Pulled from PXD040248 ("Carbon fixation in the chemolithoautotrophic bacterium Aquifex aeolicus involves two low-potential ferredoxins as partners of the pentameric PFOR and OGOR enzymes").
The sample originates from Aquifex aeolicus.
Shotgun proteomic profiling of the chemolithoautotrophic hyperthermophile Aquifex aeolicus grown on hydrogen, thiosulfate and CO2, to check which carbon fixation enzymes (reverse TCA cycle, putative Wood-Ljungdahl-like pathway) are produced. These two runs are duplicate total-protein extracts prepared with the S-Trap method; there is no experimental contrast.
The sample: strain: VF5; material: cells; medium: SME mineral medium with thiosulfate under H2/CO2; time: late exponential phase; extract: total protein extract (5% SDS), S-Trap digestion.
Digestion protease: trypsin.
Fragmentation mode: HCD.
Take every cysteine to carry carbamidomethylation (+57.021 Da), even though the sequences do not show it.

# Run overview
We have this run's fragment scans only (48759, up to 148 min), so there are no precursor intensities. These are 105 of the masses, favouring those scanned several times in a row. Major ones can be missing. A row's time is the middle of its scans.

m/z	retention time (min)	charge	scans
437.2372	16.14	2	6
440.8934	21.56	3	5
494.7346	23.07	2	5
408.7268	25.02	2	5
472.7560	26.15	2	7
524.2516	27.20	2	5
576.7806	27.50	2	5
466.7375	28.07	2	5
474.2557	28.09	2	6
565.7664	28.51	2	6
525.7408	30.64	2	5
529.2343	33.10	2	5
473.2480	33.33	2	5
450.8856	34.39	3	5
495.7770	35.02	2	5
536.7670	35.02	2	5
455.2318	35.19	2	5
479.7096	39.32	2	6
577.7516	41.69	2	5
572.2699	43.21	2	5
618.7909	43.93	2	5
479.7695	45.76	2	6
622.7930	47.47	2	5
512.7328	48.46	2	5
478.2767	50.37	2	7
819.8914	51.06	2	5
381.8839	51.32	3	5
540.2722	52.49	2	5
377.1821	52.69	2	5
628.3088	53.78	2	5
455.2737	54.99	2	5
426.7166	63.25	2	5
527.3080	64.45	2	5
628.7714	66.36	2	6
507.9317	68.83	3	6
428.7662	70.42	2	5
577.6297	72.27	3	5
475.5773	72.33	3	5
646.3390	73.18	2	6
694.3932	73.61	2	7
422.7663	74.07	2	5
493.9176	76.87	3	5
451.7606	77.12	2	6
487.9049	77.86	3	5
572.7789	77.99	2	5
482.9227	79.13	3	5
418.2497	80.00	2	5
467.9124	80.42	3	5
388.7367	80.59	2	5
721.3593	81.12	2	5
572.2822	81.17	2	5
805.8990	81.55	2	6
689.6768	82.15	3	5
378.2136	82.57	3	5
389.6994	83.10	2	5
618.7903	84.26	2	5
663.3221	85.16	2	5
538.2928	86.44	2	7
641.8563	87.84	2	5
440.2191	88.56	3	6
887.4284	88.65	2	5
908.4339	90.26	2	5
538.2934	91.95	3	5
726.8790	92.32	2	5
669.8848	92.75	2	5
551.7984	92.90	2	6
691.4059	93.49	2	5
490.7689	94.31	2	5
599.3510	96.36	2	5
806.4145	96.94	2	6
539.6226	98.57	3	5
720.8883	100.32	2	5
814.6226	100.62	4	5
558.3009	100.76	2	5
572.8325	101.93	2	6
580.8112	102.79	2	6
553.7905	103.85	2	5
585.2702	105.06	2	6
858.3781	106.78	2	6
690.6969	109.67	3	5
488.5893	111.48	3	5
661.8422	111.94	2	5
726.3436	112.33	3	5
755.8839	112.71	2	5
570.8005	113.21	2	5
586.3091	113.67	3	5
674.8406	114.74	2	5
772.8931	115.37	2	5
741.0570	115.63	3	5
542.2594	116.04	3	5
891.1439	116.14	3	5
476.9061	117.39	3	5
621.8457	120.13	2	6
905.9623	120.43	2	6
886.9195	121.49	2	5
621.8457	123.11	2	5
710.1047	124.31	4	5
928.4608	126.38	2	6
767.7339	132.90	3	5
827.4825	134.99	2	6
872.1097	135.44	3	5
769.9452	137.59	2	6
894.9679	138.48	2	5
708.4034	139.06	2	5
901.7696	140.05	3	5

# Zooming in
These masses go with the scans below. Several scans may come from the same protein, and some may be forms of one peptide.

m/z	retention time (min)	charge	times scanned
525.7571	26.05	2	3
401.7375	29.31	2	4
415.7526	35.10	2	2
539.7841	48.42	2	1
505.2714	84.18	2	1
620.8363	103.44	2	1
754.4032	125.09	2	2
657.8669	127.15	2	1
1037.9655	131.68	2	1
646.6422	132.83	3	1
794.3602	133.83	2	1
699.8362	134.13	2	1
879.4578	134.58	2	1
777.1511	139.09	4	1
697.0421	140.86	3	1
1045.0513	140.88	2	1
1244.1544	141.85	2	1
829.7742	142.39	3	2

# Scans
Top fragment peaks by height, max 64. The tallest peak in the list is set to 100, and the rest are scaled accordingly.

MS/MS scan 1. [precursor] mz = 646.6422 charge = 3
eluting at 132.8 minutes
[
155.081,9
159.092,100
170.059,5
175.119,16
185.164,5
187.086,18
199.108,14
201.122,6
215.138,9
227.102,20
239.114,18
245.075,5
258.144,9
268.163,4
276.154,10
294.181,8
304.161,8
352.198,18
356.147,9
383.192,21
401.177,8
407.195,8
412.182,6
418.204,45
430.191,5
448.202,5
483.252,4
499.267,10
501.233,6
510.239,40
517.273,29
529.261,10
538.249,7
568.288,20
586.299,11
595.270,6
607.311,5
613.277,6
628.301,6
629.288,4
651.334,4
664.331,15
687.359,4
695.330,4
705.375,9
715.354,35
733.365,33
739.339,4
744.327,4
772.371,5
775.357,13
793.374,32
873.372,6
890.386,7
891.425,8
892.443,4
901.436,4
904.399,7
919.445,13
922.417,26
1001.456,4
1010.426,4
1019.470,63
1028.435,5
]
Candidate sequences:
1. THLFSFWPEEGSLMEK (prob. 99%)
Source protein: Radical SAM core domain-containing protein (aq_1958, O67770)
Fragment annotation: 159.092 is imm. W; 199.108 is int(PE-28); 201.122 is int(SL); 227.102 is int(PE); 239.114 is b2; 258.144 is y2-18; 276.154 is y2; 304.161 is y5^2; 352.198 is b3; 356.147 is int(PEE); 407.195 is y3; 499.267 is b4; 501.233 is y9-18^2; 510.239 is y9^2; 568.288 is b5-18; 586.299 is b5; 607.311 is y5; 613.277 is int(PEEGSL); 664.331 is y6; 705.375 is a6; 715.354 is b6-18; 733.365 is b6; 775.357 is y7-18; 793.374 is y7; 901.436 is b7-18; 904.399 is y8-18; 919.445 is b7; 922.417 is y8; 1001.456 is y9-18; 1019.470 is y9

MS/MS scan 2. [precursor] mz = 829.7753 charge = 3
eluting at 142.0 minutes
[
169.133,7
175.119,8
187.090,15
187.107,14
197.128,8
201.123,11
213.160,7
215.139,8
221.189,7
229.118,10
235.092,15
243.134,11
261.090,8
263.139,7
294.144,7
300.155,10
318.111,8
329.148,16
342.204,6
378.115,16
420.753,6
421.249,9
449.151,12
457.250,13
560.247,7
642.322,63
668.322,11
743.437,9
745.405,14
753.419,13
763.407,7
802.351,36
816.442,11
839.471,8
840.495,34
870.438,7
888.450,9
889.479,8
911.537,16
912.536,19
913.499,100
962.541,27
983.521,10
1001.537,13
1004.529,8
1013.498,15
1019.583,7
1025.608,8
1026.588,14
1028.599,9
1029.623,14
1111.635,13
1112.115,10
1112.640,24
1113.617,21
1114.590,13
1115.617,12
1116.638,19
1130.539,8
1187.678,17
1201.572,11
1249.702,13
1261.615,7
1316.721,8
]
Candidate sequences:
1. FTPQTIEALMEISLPAGVDVEVK (prob. 90%)
Source protein: Small ribosomal subunit protein uS10 (rpsJ, O66430)
Fragment annotation: 457.250 is y9^2; 745.405 is y7; 816.442 is y8; 870.438 is b8-18; 888.450 is b8; 913.499 is y9; 983.521 is b9-18; 1001.537 is b9; 1026.588 is y10; 1113.617 is y11; 1261.615 is b11

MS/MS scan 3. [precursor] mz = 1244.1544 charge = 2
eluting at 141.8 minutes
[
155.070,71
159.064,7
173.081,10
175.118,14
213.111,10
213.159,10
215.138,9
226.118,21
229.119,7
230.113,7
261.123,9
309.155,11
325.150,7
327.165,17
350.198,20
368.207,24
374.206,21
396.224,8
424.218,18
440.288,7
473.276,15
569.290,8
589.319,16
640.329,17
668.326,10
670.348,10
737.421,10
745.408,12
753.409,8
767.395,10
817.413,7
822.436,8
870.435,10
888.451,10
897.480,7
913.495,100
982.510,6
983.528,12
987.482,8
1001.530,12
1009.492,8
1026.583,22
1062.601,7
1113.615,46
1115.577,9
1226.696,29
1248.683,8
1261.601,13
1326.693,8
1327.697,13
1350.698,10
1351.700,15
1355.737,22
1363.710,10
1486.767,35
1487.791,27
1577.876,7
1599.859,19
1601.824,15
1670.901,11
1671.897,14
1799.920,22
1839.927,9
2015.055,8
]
The same neutral mass as scan 2, in a different charge state and at about the same time. Recurring here: that scan's b8, b9, b11, y7, y9, y10 and y11.
Candidate sequences:
1. FTPQTIEALMEISLPAGVDVEVK (prob. 99%)
Source protein: Small ribosomal subunit protein uS10 (rpsJ, O66430)
Fragment annotation: 215.138 is int(TI); 226.118 is int(PQ); 229.119 is int(VE); 230.113 is int(QT); 309.155 is int(TPQ-18); 327.165 is int(TPQ); 569.290 is int(PQTIE); 589.319 is y5; 640.329 is int(PQTIEA); 670.348 is b6-18; 745.408 is y7; 817.413 is b7; 870.435 is b8-18; 888.451 is b8; 913.495 is y9; 983.528 is b9-18; 1001.530 is b9; 1026.583 is y10; 1113.615 is y11; 1226.696 is y12; 1261.601 is b11; 1355.737 is y13; 1486.767 is y14; 1599.859 is y15; 1670.901 is y16; 1671.897 is y16 13C; 1799.920 is b17

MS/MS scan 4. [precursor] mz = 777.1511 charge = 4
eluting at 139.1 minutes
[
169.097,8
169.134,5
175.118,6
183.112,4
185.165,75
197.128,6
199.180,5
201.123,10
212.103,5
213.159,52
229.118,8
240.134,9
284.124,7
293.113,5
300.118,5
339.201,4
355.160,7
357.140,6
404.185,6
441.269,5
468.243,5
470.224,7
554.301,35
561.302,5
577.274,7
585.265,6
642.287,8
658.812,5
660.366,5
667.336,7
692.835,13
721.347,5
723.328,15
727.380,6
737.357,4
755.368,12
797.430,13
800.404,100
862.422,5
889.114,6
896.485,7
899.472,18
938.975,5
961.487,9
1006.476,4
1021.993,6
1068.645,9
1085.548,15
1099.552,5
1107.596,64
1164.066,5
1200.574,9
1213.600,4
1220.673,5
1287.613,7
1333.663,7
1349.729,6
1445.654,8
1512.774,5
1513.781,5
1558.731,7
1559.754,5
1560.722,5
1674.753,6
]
Candidate sequences:
1. VIIDPAAVEGVHNMFYEIPNVHVEWVK (prob. 99%)
Source protein: Aldehyde dehydrogenase (aldH2, O66595)
Fragment annotation: 169.097 is int(PA); 185.165 is a2; 201.123 is int(ID-28); 212.103 is int(PN); 213.159 is b2; 229.118 is int(ID); 240.134 is int(PAA); 284.124 is int(DPA); 293.113 is int(YE); 339.201 is int(PAAV); 355.160 is int(DPAA); 441.269 is b4; 468.243 is int(PAAVE); 554.301 is y9^2; 561.302 is y4; 660.366 is y5; 797.430 is y6; 889.114 is y23^3; 896.485 is y7; 1099.552 is y18^2; 1107.596 is y9; 1164.066 is y19^2; 1213.600 is y20^2; 1220.673 is y10; 1349.729 is y11; 1512.774 is y12; 1513.781 is y12 13C

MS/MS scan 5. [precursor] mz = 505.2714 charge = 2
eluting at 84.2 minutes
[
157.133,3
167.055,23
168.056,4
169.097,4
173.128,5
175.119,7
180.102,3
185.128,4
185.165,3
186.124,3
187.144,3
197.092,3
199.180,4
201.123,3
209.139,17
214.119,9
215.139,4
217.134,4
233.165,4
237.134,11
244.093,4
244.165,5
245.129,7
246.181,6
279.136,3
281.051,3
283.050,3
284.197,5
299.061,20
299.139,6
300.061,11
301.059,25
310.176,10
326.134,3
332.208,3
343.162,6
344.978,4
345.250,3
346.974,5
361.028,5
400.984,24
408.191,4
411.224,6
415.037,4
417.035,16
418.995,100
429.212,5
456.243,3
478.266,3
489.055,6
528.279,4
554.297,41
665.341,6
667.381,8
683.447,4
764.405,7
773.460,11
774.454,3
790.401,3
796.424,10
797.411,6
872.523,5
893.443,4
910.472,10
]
Candidate sequences:
1. VNELPFYK (prob. 99%)
Source protein: Aldehyde dehydrogenase (aldH2, O66595)
Fragment annotation: 186.124 is a2; 197.092 is b2-17; 214.119 is b2; 310.176 is y2; 326.134 is b3-17; 343.162 is b3; 408.191 is int(PFY); 456.243 is b4; 554.297 is y4; 667.381 is y5; 796.424 is y6; 893.443 is y7-17; 910.472 is y7
Probable second peptide in the scan: HVLWEVVK/2 at m/z 505.29, with 237.134 is b2; 246.181 is y2; 345.250 is y3; 665.341 is b5; 764.405 is b6; 773.460 is y6; 872.523 is y7

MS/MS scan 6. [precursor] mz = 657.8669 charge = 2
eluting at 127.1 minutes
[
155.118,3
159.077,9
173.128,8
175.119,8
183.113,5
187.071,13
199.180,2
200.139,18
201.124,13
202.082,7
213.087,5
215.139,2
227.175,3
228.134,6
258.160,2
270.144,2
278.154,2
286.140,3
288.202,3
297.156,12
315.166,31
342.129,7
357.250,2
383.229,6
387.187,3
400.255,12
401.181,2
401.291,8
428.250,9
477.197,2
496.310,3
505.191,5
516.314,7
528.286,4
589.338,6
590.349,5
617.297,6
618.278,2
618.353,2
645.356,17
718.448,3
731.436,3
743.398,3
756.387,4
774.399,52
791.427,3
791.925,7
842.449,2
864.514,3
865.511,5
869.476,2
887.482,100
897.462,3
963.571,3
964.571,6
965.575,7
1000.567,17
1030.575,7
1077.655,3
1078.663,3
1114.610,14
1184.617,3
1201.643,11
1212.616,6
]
Candidate sequences:
1. LSNILEEDILR (prob. 99%)
Source protein: Glycerol-3-phosphate cytidyltransferase (tagD2, O67380)
Fragment annotation: 173.128 is a2; 175.119 is y1; 183.113 is b2-18; 199.180 is int(IL-28); 200.139 is int(NI-28); 201.124 is b2; 202.082 is int(SN); 227.175 is int(IL); 228.134 is int(NI); 288.202 is y2; 297.156 is b3-18; 315.166 is b3; 400.255 is a4; 401.291 is y3; 428.250 is b4; 516.314 is y4; 645.356 is y5; 756.387 is y6-18; 774.399 is y6; 869.476 is y7-18; 887.482 is y7; 1000.567 is y8; 1114.610 is y9; 1184.617 is y10-17; 1201.643 is y10
Probable second peptide in the scan: GEVTPDEYIVFKPTLMK/3 at m/z 656.35, with 187.071 is b2; 278.154 is y2; 286.140 is b3; 387.187 is b4; 589.338 is y5; 963.571 is y8

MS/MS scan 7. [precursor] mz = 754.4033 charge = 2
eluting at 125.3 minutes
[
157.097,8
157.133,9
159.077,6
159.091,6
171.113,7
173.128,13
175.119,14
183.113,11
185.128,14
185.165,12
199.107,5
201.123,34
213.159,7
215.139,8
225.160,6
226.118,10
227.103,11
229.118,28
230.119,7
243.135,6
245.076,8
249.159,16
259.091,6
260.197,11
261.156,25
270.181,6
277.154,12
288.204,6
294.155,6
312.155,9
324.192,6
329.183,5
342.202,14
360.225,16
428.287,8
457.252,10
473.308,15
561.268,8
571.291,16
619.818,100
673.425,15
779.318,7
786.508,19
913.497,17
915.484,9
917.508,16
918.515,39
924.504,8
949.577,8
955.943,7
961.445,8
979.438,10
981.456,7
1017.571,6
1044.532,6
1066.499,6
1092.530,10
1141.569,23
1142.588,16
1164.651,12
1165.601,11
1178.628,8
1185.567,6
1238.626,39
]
Candidate sequences:
1. LSEDNYLTVLVNK (prob. 99%)
Source protein: Aldehyde dehydrogenase (aldH2, O66595)
Fragment annotation: 173.128 is a2; 183.113 is b2-18; 201.123 is b2; 261.156 is y2; 312.155 is b3-18; 360.225 is y3; 473.308 is y4; 673.425 is y6; 786.508 is y7; 949.577 is y8
Probable second peptide in the scan: GVIPPEYYETVLK/2 at m/z 754.41, with 157.097 is b2; 260.197 is y2; 270.181 is b3; 915.484 is y7; 1044.532 is y8; 1238.626 is y10

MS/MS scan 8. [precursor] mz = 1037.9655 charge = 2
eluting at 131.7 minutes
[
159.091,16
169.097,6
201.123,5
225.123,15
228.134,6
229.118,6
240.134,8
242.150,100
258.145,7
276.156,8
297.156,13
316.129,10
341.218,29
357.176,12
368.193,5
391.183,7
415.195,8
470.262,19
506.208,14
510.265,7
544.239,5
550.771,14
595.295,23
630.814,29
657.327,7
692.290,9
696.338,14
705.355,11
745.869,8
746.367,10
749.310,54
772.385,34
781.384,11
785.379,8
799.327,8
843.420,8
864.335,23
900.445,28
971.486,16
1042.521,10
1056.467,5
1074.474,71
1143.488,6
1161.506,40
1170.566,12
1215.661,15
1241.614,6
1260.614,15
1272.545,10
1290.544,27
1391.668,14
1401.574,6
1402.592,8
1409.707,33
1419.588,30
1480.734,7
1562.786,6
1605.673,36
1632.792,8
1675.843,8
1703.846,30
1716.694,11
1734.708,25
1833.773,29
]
Candidate sequences:
1. IQVEWEESPIDGWDDEK (prob. 99%)
Source protein: Aldehyde dehydrogenase (aldH2, O66595)
Fragment annotation: 159.091 is imm. W; 201.123 is int(VE-28); 225.123 is b2-17; 228.134 is int(QV); 229.118 is int(VE); 242.150 is b2; 258.145 is y2-18; 276.156 is y2; 316.129 is int(EW); 341.218 is b3; 357.176 is int(QVE); 391.183 is y3; 415.195 is int(VEW); 470.262 is b4; 506.208 is y4; 544.239 is int(VEWE); 692.290 is y5; 749.310 is y6; 785.379 is b6; 864.335 is y7; 1056.467 is y9-18; 1074.474 is y9; 1143.488 is y10-18; 1161.506 is y10; 1272.545 is y11-18; 1290.544 is y11; 1401.574 is y12-18; 1419.588 is y12; 1605.673 is y13; 1716.694 is y14-18; 1734.708 is y14; 1833.773 is y15

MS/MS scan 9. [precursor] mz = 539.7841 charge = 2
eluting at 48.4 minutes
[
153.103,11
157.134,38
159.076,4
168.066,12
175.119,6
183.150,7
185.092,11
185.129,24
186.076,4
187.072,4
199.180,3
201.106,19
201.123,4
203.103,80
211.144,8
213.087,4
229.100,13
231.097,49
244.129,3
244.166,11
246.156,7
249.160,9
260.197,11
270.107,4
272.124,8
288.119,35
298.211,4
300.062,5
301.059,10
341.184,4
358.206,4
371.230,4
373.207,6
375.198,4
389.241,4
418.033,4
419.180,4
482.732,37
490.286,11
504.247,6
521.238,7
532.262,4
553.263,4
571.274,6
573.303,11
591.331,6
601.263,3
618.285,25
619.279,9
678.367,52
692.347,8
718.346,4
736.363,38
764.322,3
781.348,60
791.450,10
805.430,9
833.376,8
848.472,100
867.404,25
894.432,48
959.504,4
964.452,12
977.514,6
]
Candidate sequences:
1. TEGISTTELK (prob. 99%)
Source protein: Glycerol-3-phosphate cytidyltransferase (tagD2, O67380)
Fragment annotation: 159.076 is int(EG-28); 187.072 is int(EG); 201.123 is int(IS); 203.103 is a2; 213.087 is b2-18; 231.097 is b2; 260.197 is y2; 270.107 is b3-18; 288.119 is b3; 371.230 is y3-18; 389.241 is y3; 419.180 is int(STTE); 490.286 is y4; 571.274 is b6-18; 591.331 is y5; 678.367 is y6; 791.450 is y7; 848.472 is y8; 959.504 is y9-18; 977.514 is y9

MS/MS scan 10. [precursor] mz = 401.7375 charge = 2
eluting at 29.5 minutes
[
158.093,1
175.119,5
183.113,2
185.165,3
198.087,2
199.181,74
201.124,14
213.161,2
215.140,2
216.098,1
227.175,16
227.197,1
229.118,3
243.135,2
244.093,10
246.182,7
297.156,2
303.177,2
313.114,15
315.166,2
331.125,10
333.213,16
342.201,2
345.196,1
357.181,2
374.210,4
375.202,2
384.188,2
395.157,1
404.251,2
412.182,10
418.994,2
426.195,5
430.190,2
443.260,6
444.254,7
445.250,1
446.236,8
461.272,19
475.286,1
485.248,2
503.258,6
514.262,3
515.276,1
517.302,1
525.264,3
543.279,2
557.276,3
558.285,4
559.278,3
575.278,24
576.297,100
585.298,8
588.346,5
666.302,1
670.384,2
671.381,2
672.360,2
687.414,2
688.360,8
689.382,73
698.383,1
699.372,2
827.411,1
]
Candidate sequences:
1. LLDQSVK (prob. 99%)
Source protein: Small ribosomal subunit protein uS10 (rpsJ, O66430)
Fragment annotation: 198.087 is int(QS-18); 199.181 is a2; 201.124 is int(LD-28); 216.098 is int(QS); 227.175 is b2; 229.118 is int(LD); 244.093 is int(DQ); 246.182 is y2; 297.156 is int(QSV-18); 313.114 is int(DQS-18); 315.166 is int(QSV); 331.125 is int(DQS); 333.213 is y3; 342.201 is b3; 345.196 is y6^2; 430.190 is int(DQSV); 443.260 is y4-18; 461.272 is y4; 558.285 is y5-18; 559.278 is y5-17; 576.297 is y5; 672.360 is y6-17; 689.382 is y6

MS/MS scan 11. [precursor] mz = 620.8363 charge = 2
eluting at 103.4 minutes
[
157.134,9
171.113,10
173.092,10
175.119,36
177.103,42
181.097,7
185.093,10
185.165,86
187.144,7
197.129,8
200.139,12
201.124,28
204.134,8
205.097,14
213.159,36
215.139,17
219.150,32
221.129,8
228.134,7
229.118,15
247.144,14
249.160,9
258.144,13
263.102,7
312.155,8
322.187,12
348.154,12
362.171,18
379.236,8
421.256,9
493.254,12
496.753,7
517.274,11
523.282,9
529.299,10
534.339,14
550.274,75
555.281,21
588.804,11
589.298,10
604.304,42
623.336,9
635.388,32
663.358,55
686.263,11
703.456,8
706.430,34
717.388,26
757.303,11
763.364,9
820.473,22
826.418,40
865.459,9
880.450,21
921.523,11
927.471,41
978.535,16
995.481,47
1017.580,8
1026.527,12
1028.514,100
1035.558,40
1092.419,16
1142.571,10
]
Candidate sequences:
1. VITTYLGGGFGR (prob. 99%)
Source protein: Aldehyde dehydrogenase (aldH2, O66595)
Fragment annotation: 175.119 is y1; 185.165 is a2; 213.159 is b2; 228.134 is int(LGG); 493.254 is y5; 550.274 is y6; 663.358 is y7; 826.418 is y8; 927.471 is y9; 1028.514 is y10

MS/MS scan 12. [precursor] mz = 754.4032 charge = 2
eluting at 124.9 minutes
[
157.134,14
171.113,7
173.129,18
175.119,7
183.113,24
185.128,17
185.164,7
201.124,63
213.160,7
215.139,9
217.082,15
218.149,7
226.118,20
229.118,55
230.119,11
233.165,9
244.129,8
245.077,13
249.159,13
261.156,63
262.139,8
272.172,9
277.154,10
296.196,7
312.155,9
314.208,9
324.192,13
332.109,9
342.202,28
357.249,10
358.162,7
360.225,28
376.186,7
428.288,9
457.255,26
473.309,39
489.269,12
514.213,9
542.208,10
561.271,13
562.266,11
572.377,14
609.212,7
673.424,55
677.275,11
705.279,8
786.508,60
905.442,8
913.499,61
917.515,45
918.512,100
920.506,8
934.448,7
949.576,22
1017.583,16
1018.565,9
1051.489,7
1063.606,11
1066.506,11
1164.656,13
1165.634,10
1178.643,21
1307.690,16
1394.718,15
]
The same precursor as scan 7 and at about the same time. Recurring here: that scan's b2, y2, y3, y4, y6, y7 and y8.
Candidate sequences:
1. LSEDNYLTVLVNK (prob. 99%)
Source protein: Aldehyde dehydrogenase (aldH2, O66595)
Fragment annotation: 173.129 is a2; 183.113 is b2-18; 185.164 is int(VL-28); 201.124 is b2; 213.160 is int(VL); 215.139 is int(LT); 217.082 is int(SE); 244.129 is y2-17; 245.077 is int(ED); 249.159 is int(YL-28); 261.156 is y2; 277.154 is int(YL); 296.196 is int(LTV-18); 312.155 is b3-18; 314.208 is int(LTV); 332.109 is int(SED); 360.225 is y3; 473.309 is y4; 542.208 is b5-17; 572.377 is y5; 673.424 is y6; 705.279 is b6-17; 786.508 is y7; 949.576 is y8; 1063.606 is y9; 1178.643 is y10; 1307.690 is y11; 1394.718 is y12
Probable second peptide in the scan: EVIFVPTYQAPLK/2 at m/z 752.93, with 229.118 is b2; 342.202 is b3; 357.249 is y3; 428.288 is y4; 489.269 is b4; 917.515 is y8

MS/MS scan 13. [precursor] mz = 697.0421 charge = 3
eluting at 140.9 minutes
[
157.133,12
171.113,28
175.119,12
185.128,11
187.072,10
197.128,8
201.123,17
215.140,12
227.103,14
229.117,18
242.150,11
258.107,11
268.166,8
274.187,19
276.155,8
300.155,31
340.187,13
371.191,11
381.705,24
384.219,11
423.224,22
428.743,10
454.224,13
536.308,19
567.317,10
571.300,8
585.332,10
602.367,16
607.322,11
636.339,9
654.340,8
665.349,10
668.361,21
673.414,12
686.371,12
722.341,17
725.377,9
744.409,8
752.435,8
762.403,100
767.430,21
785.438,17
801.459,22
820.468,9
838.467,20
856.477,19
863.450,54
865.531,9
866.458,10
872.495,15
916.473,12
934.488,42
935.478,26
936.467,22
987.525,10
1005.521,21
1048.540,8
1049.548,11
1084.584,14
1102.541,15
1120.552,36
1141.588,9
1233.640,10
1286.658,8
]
Candidate sequences:
1. LGAETLTVALDAATPELFEK (prob. 99%)
Source protein: Radical SAM core domain-containing protein (aq_1958, O67770)
Fragment annotation: 157.133 is int(AL-28); 171.113 is b2; 185.128 is int(AL); 187.072 is int(DA); 197.128 is int(TL-18); 201.123 is int(TV); 215.140 is int(TL); 227.103 is int(PE); 229.117 is int(LD); 242.150 is b3; 258.107 is int(GAE); 276.155 is y2; 300.155 is int(ALD); 340.187 is int(PEL); 371.191 is b4; 381.705 is y6^2; 423.224 is y3; 536.308 is y4; 567.317 is b6-18; 665.349 is y5; 668.361 is b7-18; 686.371 is b7; 762.403 is y6; 767.430 is b8-18; 785.438 is b8; 838.467 is b9-18; 856.477 is b9; 863.450 is y7; 916.473 is y8-18; 934.488 is y8; 1005.521 is y9; 1084.584 is b11; 1102.541 is y10-18; 1120.552 is y10; 1233.640 is y11; 1286.658 is y12-18

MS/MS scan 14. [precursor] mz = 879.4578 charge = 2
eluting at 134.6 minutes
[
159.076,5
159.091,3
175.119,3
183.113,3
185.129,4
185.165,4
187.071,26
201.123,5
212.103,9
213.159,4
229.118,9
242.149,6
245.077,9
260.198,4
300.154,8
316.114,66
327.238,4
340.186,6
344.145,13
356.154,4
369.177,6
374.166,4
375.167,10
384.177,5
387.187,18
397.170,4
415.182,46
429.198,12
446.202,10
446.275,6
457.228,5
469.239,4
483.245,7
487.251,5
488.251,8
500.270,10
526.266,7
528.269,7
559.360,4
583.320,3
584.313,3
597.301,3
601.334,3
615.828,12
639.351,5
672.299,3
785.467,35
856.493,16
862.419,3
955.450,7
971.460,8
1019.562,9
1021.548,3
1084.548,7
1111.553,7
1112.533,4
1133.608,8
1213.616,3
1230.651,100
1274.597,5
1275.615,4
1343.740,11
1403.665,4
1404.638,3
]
Candidate sequences:
1. ADEVLPNYAPELWIK (prob. 99%)
Source protein: Aldehyde dehydrogenase (aldH2, O66595)
Fragment annotation: 159.076 is a2; 159.091 is imm. W; 185.165 is int(VL-28); 187.071 is b2; 201.123 is int(EV-28); 212.103 is int(PN); 213.159 is int(VL); 229.118 is int(EV); 245.077 is int(DE); 260.198 is y2; 316.114 is b3; 340.186 is int(PEL); 344.145 is int(DEV); 375.167 is int(PNY); 387.187 is a4; 397.170 is b4-18; 415.182 is b4; 446.202 is int(PNYA); 446.275 is y3; 457.228 is int(DEVL); 488.251 is int(LPNY); 500.270 is a5; 526.266 is int(PELW); 528.269 is b5; 559.360 is y4; 615.828 is y10^2; 639.351 is int(PELWI); 672.299 is int(PNYAPE); 785.467 is y6; 856.493 is y7; 955.450 is b9-18; 1019.562 is y8; 1133.608 is y9; 1213.616 is y10-17; 1230.651 is y10; 1343.740 is y11

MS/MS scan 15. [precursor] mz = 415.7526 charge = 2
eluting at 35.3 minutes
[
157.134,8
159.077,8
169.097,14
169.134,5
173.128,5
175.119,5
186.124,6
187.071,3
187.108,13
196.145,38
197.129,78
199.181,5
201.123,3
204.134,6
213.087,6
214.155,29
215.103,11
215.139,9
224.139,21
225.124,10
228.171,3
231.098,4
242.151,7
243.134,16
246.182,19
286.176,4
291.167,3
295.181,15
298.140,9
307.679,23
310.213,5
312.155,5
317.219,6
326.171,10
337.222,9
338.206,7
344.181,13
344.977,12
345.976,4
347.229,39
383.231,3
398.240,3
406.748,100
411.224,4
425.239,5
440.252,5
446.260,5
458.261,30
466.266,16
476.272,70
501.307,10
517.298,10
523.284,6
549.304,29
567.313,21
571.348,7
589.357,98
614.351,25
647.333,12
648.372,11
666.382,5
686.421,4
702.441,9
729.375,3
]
Candidate sequences:
1. QIIETVK (prob. 99%)
Source protein: Small ribosomal subunit protein uS10 (rpsJ, O66430)
Fragment annotation: 173.128 is int(TV-28); 201.123 is int(TV); 213.087 is int(ET-18); 214.155 is a2; 215.139 is int(IE-28); 224.139 is b2-18; 225.124 is b2-17; 228.171 is y2-18; 231.098 is int(ET); 242.151 is b2; 243.134 is int(IE); 246.182 is y2; 286.176 is y5-18^2; 295.181 is y5^2; 326.171 is int(IET-18); 337.222 is b3-18; 338.206 is b3-17; 344.181 is int(IET); 347.229 is y3; 406.748 is precursor-18^2; 458.261 is y4-18; 466.266 is b4-18; 476.272 is y4; 567.313 is b5-18; 571.348 is y5-18; 589.357 is y5; 666.382 is b6-18; 702.441 is y6
Probable second peptide in the scan: VDPAELGK/2 at m/z 414.73, with 204.134 is y2; 215.103 is b2; 312.155 is b3; 317.219 is y3; 446.260 is y4; 517.298 is y5; 614.351 is y6; 729.375 is y7

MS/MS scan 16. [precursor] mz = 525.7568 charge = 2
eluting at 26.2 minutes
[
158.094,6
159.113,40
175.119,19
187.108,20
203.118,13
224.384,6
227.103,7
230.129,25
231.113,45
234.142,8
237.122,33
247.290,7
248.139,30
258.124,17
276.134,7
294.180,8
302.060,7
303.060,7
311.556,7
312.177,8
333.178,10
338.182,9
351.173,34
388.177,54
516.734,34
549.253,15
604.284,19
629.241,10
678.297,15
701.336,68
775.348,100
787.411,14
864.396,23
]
Candidate sequences:
1. SVYPYEHR (prob. 90%)
Source protein: Glycerol-3-phosphate cytidyltransferase (tagD2, O67380)
Fragment annotation: 158.094 is y1-17; 159.113 is a2; 175.119 is y1; 187.108 is b2; 312.177 is y2; 351.173 is y5^2; 604.284 is y4; 701.336 is y5; 864.396 is y6
Probable second peptide in the scan: QFPESEGEK/2 at m/z 525.74, with 276.134 is b2; 333.178 is y3; 549.253 is y5; 678.297 is y6; 775.348 is y7

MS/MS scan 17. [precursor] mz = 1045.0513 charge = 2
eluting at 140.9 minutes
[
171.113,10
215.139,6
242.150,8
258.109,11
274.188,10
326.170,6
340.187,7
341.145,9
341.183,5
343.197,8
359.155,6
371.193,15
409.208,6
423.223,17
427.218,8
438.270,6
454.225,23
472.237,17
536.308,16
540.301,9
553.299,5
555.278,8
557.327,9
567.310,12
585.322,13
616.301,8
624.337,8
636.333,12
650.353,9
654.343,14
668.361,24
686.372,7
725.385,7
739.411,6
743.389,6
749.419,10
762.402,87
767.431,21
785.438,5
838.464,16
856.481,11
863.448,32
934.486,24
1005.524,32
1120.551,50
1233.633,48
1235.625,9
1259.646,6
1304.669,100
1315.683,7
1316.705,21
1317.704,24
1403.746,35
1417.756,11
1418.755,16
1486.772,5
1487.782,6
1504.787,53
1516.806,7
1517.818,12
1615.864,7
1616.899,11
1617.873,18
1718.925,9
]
The same neutral mass as scan 13, at another charge and at about the same time. The peaks in common include that scan's y3, y4, y6, y7, y8, y9, y10 and y11.
Candidate sequences:
1. LGAETLTVALDAATPELFEK (prob. 90%)
Source protein: Radical SAM core domain-containing protein (aq_1958, O67770)
Fragment annotation: 171.113 is b2; 215.139 is int(TL); 242.150 is b3; 258.109 is int(GAE); 340.187 is int(PEL); 341.183 is int(AATP); 343.197 is a4; 359.155 is int(GAET); 371.193 is b4; 423.223 is y3; 454.225 is b5-18; 472.237 is b5; 536.308 is y4; 557.327 is a6; 567.310 is b6-18; 585.322 is b6; 616.301 is int(PELFE); 668.361 is b7-18; 686.372 is b7; 762.402 is y6; 767.431 is b8-18; 785.438 is b8; 838.464 is b9-18; 856.481 is b9; 863.448 is y7; 934.486 is y8; 1005.524 is y9; 1120.551 is y10; 1233.633 is y11; 1304.669 is y12; 1403.746 is y13; 1486.772 is y14-18; 1487.782 is y14-18 13C; 1504.787 is y14; 1617.873 is y15; 1718.925 is y16

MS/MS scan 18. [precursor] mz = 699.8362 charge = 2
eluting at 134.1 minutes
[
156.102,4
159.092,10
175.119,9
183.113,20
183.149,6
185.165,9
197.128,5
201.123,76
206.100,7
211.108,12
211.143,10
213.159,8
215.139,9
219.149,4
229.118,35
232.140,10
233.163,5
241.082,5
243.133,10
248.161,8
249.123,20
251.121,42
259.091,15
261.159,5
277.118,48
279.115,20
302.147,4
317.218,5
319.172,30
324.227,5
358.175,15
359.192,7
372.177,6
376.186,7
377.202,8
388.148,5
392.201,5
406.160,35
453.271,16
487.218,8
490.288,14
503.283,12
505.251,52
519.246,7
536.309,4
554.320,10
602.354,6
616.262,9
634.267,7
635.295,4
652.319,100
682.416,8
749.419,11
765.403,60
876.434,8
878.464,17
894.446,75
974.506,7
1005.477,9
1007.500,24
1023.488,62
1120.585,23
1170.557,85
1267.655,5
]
Candidate sequences:
1. EVFEEIFWSGR (prob. 99%)
Source protein: Radical SAM core domain-containing protein (aq_1958, O67770)
Fragment annotation: 159.092 is imm. W; 175.119 is y1; 201.123 is a2; 211.108 is b2-18; 215.139 is int(EI-28); 229.118 is b2; 232.140 is y2; 233.163 is int(IF-28); 241.082 is int(EE-18); 243.133 is int(EI); 249.123 is int(FE-28); 259.091 is int(EE); 261.159 is int(IF); 277.118 is int(FE); 302.147 is y3-17; 319.172 is y3; 358.175 is b3-18; 372.177 is int(EEI); 376.186 is b3; 388.148 is int(FEE-18); 406.160 is int(FEE); 487.218 is b4-18; 505.251 is y4; 519.246 is int(FEEI); 616.262 is b5-18; 634.267 is b5; 635.295 is y5-17; 652.319 is y5; 765.403 is y6; 876.434 is y7-18; 894.446 is y7; 1005.477 is y8-18; 1023.488 is y8; 1170.557 is y9

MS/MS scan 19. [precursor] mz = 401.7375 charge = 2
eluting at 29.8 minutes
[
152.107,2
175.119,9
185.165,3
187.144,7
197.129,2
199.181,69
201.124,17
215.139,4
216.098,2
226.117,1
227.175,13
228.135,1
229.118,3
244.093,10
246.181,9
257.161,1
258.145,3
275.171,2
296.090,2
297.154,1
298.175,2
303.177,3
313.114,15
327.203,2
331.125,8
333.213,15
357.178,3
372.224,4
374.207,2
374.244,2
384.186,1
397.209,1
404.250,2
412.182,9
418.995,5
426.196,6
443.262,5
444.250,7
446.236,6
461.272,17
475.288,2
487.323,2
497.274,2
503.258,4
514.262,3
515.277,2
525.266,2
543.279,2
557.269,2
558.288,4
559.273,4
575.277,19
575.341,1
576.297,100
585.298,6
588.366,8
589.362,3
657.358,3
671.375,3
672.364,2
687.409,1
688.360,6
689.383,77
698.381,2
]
The same precursor as scan 10 and at about the same time. Shared peaks include scan 10's b2, y2, y3, y4, y5 and y6.
Candidate sequences:
1. LLDQSVK (prob. 99%)
Source protein: Small ribosomal subunit protein uS10 (rpsJ, O66430)
Fragment annotation: 199.181 is a2; 201.124 is int(LD-28); 216.098 is int(QS); 227.175 is b2; 229.118 is int(LD); 244.093 is int(DQ); 246.181 is y2; 313.114 is int(DQS-18); 331.125 is int(DQS); 333.213 is y3; 357.178 is int(LDQ); 443.262 is y4-18; 444.250 is y4-17; 461.272 is y4; 558.288 is y5-18; 559.273 is y5-17; 576.297 is y5; 671.375 is y6-18; 689.383 is y6

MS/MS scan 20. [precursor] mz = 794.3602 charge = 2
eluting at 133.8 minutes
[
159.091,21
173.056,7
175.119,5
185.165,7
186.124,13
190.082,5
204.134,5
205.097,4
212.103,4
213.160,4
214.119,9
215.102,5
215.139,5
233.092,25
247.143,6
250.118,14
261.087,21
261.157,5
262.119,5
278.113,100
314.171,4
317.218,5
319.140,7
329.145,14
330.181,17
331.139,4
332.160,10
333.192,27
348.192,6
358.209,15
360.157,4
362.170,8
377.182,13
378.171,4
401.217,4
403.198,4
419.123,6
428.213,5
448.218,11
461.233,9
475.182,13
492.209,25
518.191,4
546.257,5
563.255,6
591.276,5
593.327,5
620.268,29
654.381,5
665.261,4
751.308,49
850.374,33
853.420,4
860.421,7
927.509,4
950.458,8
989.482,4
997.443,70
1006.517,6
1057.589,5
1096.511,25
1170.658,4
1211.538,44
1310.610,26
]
Candidate sequences:
1. YNVDVFVMGDDWK (prob. 99%)
Source protein: Glycerol-3-phosphate cytidyltransferase (tagD2, O67380)
Fragment annotation: 159.091 is imm. W; 173.056 is int(GD); 186.124 is int(NV-28); 214.119 is int(NV); 215.102 is int(VD); 247.143 is int(VF); 250.118 is a2; 261.087 is b2-17; 278.113 is b2; 314.171 is int(VDV); 329.145 is int(NVD); 333.192 is y2; 360.157 is b3-17; 362.170 is int(DVF); 377.182 is b3; 419.123 is int(MGDD); 428.213 is int(NVDV); 448.218 is y3; 475.182 is b4-17; 492.209 is b4; 591.276 is b5; 620.268 is y5; 751.308 is y6; 850.374 is y7; 997.443 is y8; 1096.511 is y9; 1211.538 is y10; 1310.610 is y11

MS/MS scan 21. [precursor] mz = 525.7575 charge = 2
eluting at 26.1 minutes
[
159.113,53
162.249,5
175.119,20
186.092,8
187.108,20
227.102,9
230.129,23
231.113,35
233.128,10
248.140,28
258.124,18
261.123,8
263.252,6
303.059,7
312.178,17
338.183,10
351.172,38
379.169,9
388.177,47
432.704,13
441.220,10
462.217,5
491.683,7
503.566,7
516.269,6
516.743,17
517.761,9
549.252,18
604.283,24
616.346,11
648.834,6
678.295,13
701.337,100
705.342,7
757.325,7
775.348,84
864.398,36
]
Same precursor as scan 16 and at about the same time. Recurring here: scan 16's b2, y1, y2, y4, y5, y5^2 and y6.
Candidate sequences:
1. SVYPYEHR (prob. 90%)
Source protein: Glycerol-3-phosphate cytidyltransferase (tagD2, O67380)
Fragment annotation: 159.113 is a2; 175.119 is y1; 187.108 is b2; 233.128 is int(YP-28); 261.123 is int(YP); 312.178 is y2; 351.172 is y5^2; 432.704 is y6^2; 441.220 is y3; 604.283 is y4; 701.337 is y5; 864.398 is y6

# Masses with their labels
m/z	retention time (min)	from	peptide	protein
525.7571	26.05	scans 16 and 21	SVYPYEHR	tagD2
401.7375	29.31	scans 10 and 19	LLDQSVK	rpsJ
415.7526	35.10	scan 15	QIIETVK	rpsJ
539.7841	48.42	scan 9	TEGISTTELK	tagD2
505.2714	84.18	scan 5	VNELPFYK	aldH2
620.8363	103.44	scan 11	VITTYLGGGFGR	aldH2
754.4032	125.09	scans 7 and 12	LSEDNYLTVLVNK	aldH2
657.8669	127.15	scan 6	LSNILEEDILR	tagD2
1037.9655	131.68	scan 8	IQVEWEESPIDGWDDEK	aldH2
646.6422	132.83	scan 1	THLFSFWPEEGSLMEK	Radical SAM core domain-containing protein (O67770)
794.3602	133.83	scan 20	YNVDVFVMGDDWK	tagD2
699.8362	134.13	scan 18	EVFEEIFWSGR	Radical SAM core domain-containing protein (O67770)
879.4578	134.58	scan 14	ADEVLPNYAPELWIK	aldH2
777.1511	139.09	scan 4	VIIDPAAVEGVHNMFYEIPNVHVEWVK	aldH2
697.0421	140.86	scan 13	LGAETLTVALDAATPELFEK	Radical SAM core domain-containing protein (O67770)
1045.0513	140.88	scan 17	LGAETLTVALDAATPELFEK	Radical SAM core domain-containing protein (O67770)
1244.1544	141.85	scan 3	FTPQTIEALMEISLPAGVDVEVK	rpsJ
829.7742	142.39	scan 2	FTPQTIEALMEISLPAGVDVEVK	rpsJ

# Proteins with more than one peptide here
- Scans 1, 13, 17 and 18: 3 peptides of Radical SAM core domain-containing protein (aq_1958, O67770). These scans cover residues 154-173, 233-248 and 293-303 of its 372 residues.
- Scans 2, 3, 10, 15 and 19: 3 peptides of Small ribosomal subunit protein uS10 (rpsJ, O66430). These scans cover residues 17-30 and 79-101 of its 104 residues.
- Scans 4, 5, 7, 8, 11, 12 and 14: 6 peptides of Aldehyde dehydrogenase (aldH2, O66595). These scans cover residues 53-80, 289-305, 395-406, 480-506 and 711-718 of its 720 residues.
- Scans 6, 9, 16, 20 and 21: 4 peptides of Glycerol-3-phosphate cytidyltransferase (tagD2, O67380). These scans cover residues 52-59, 88-100, 118-127 and 133-143 of its 168 residues.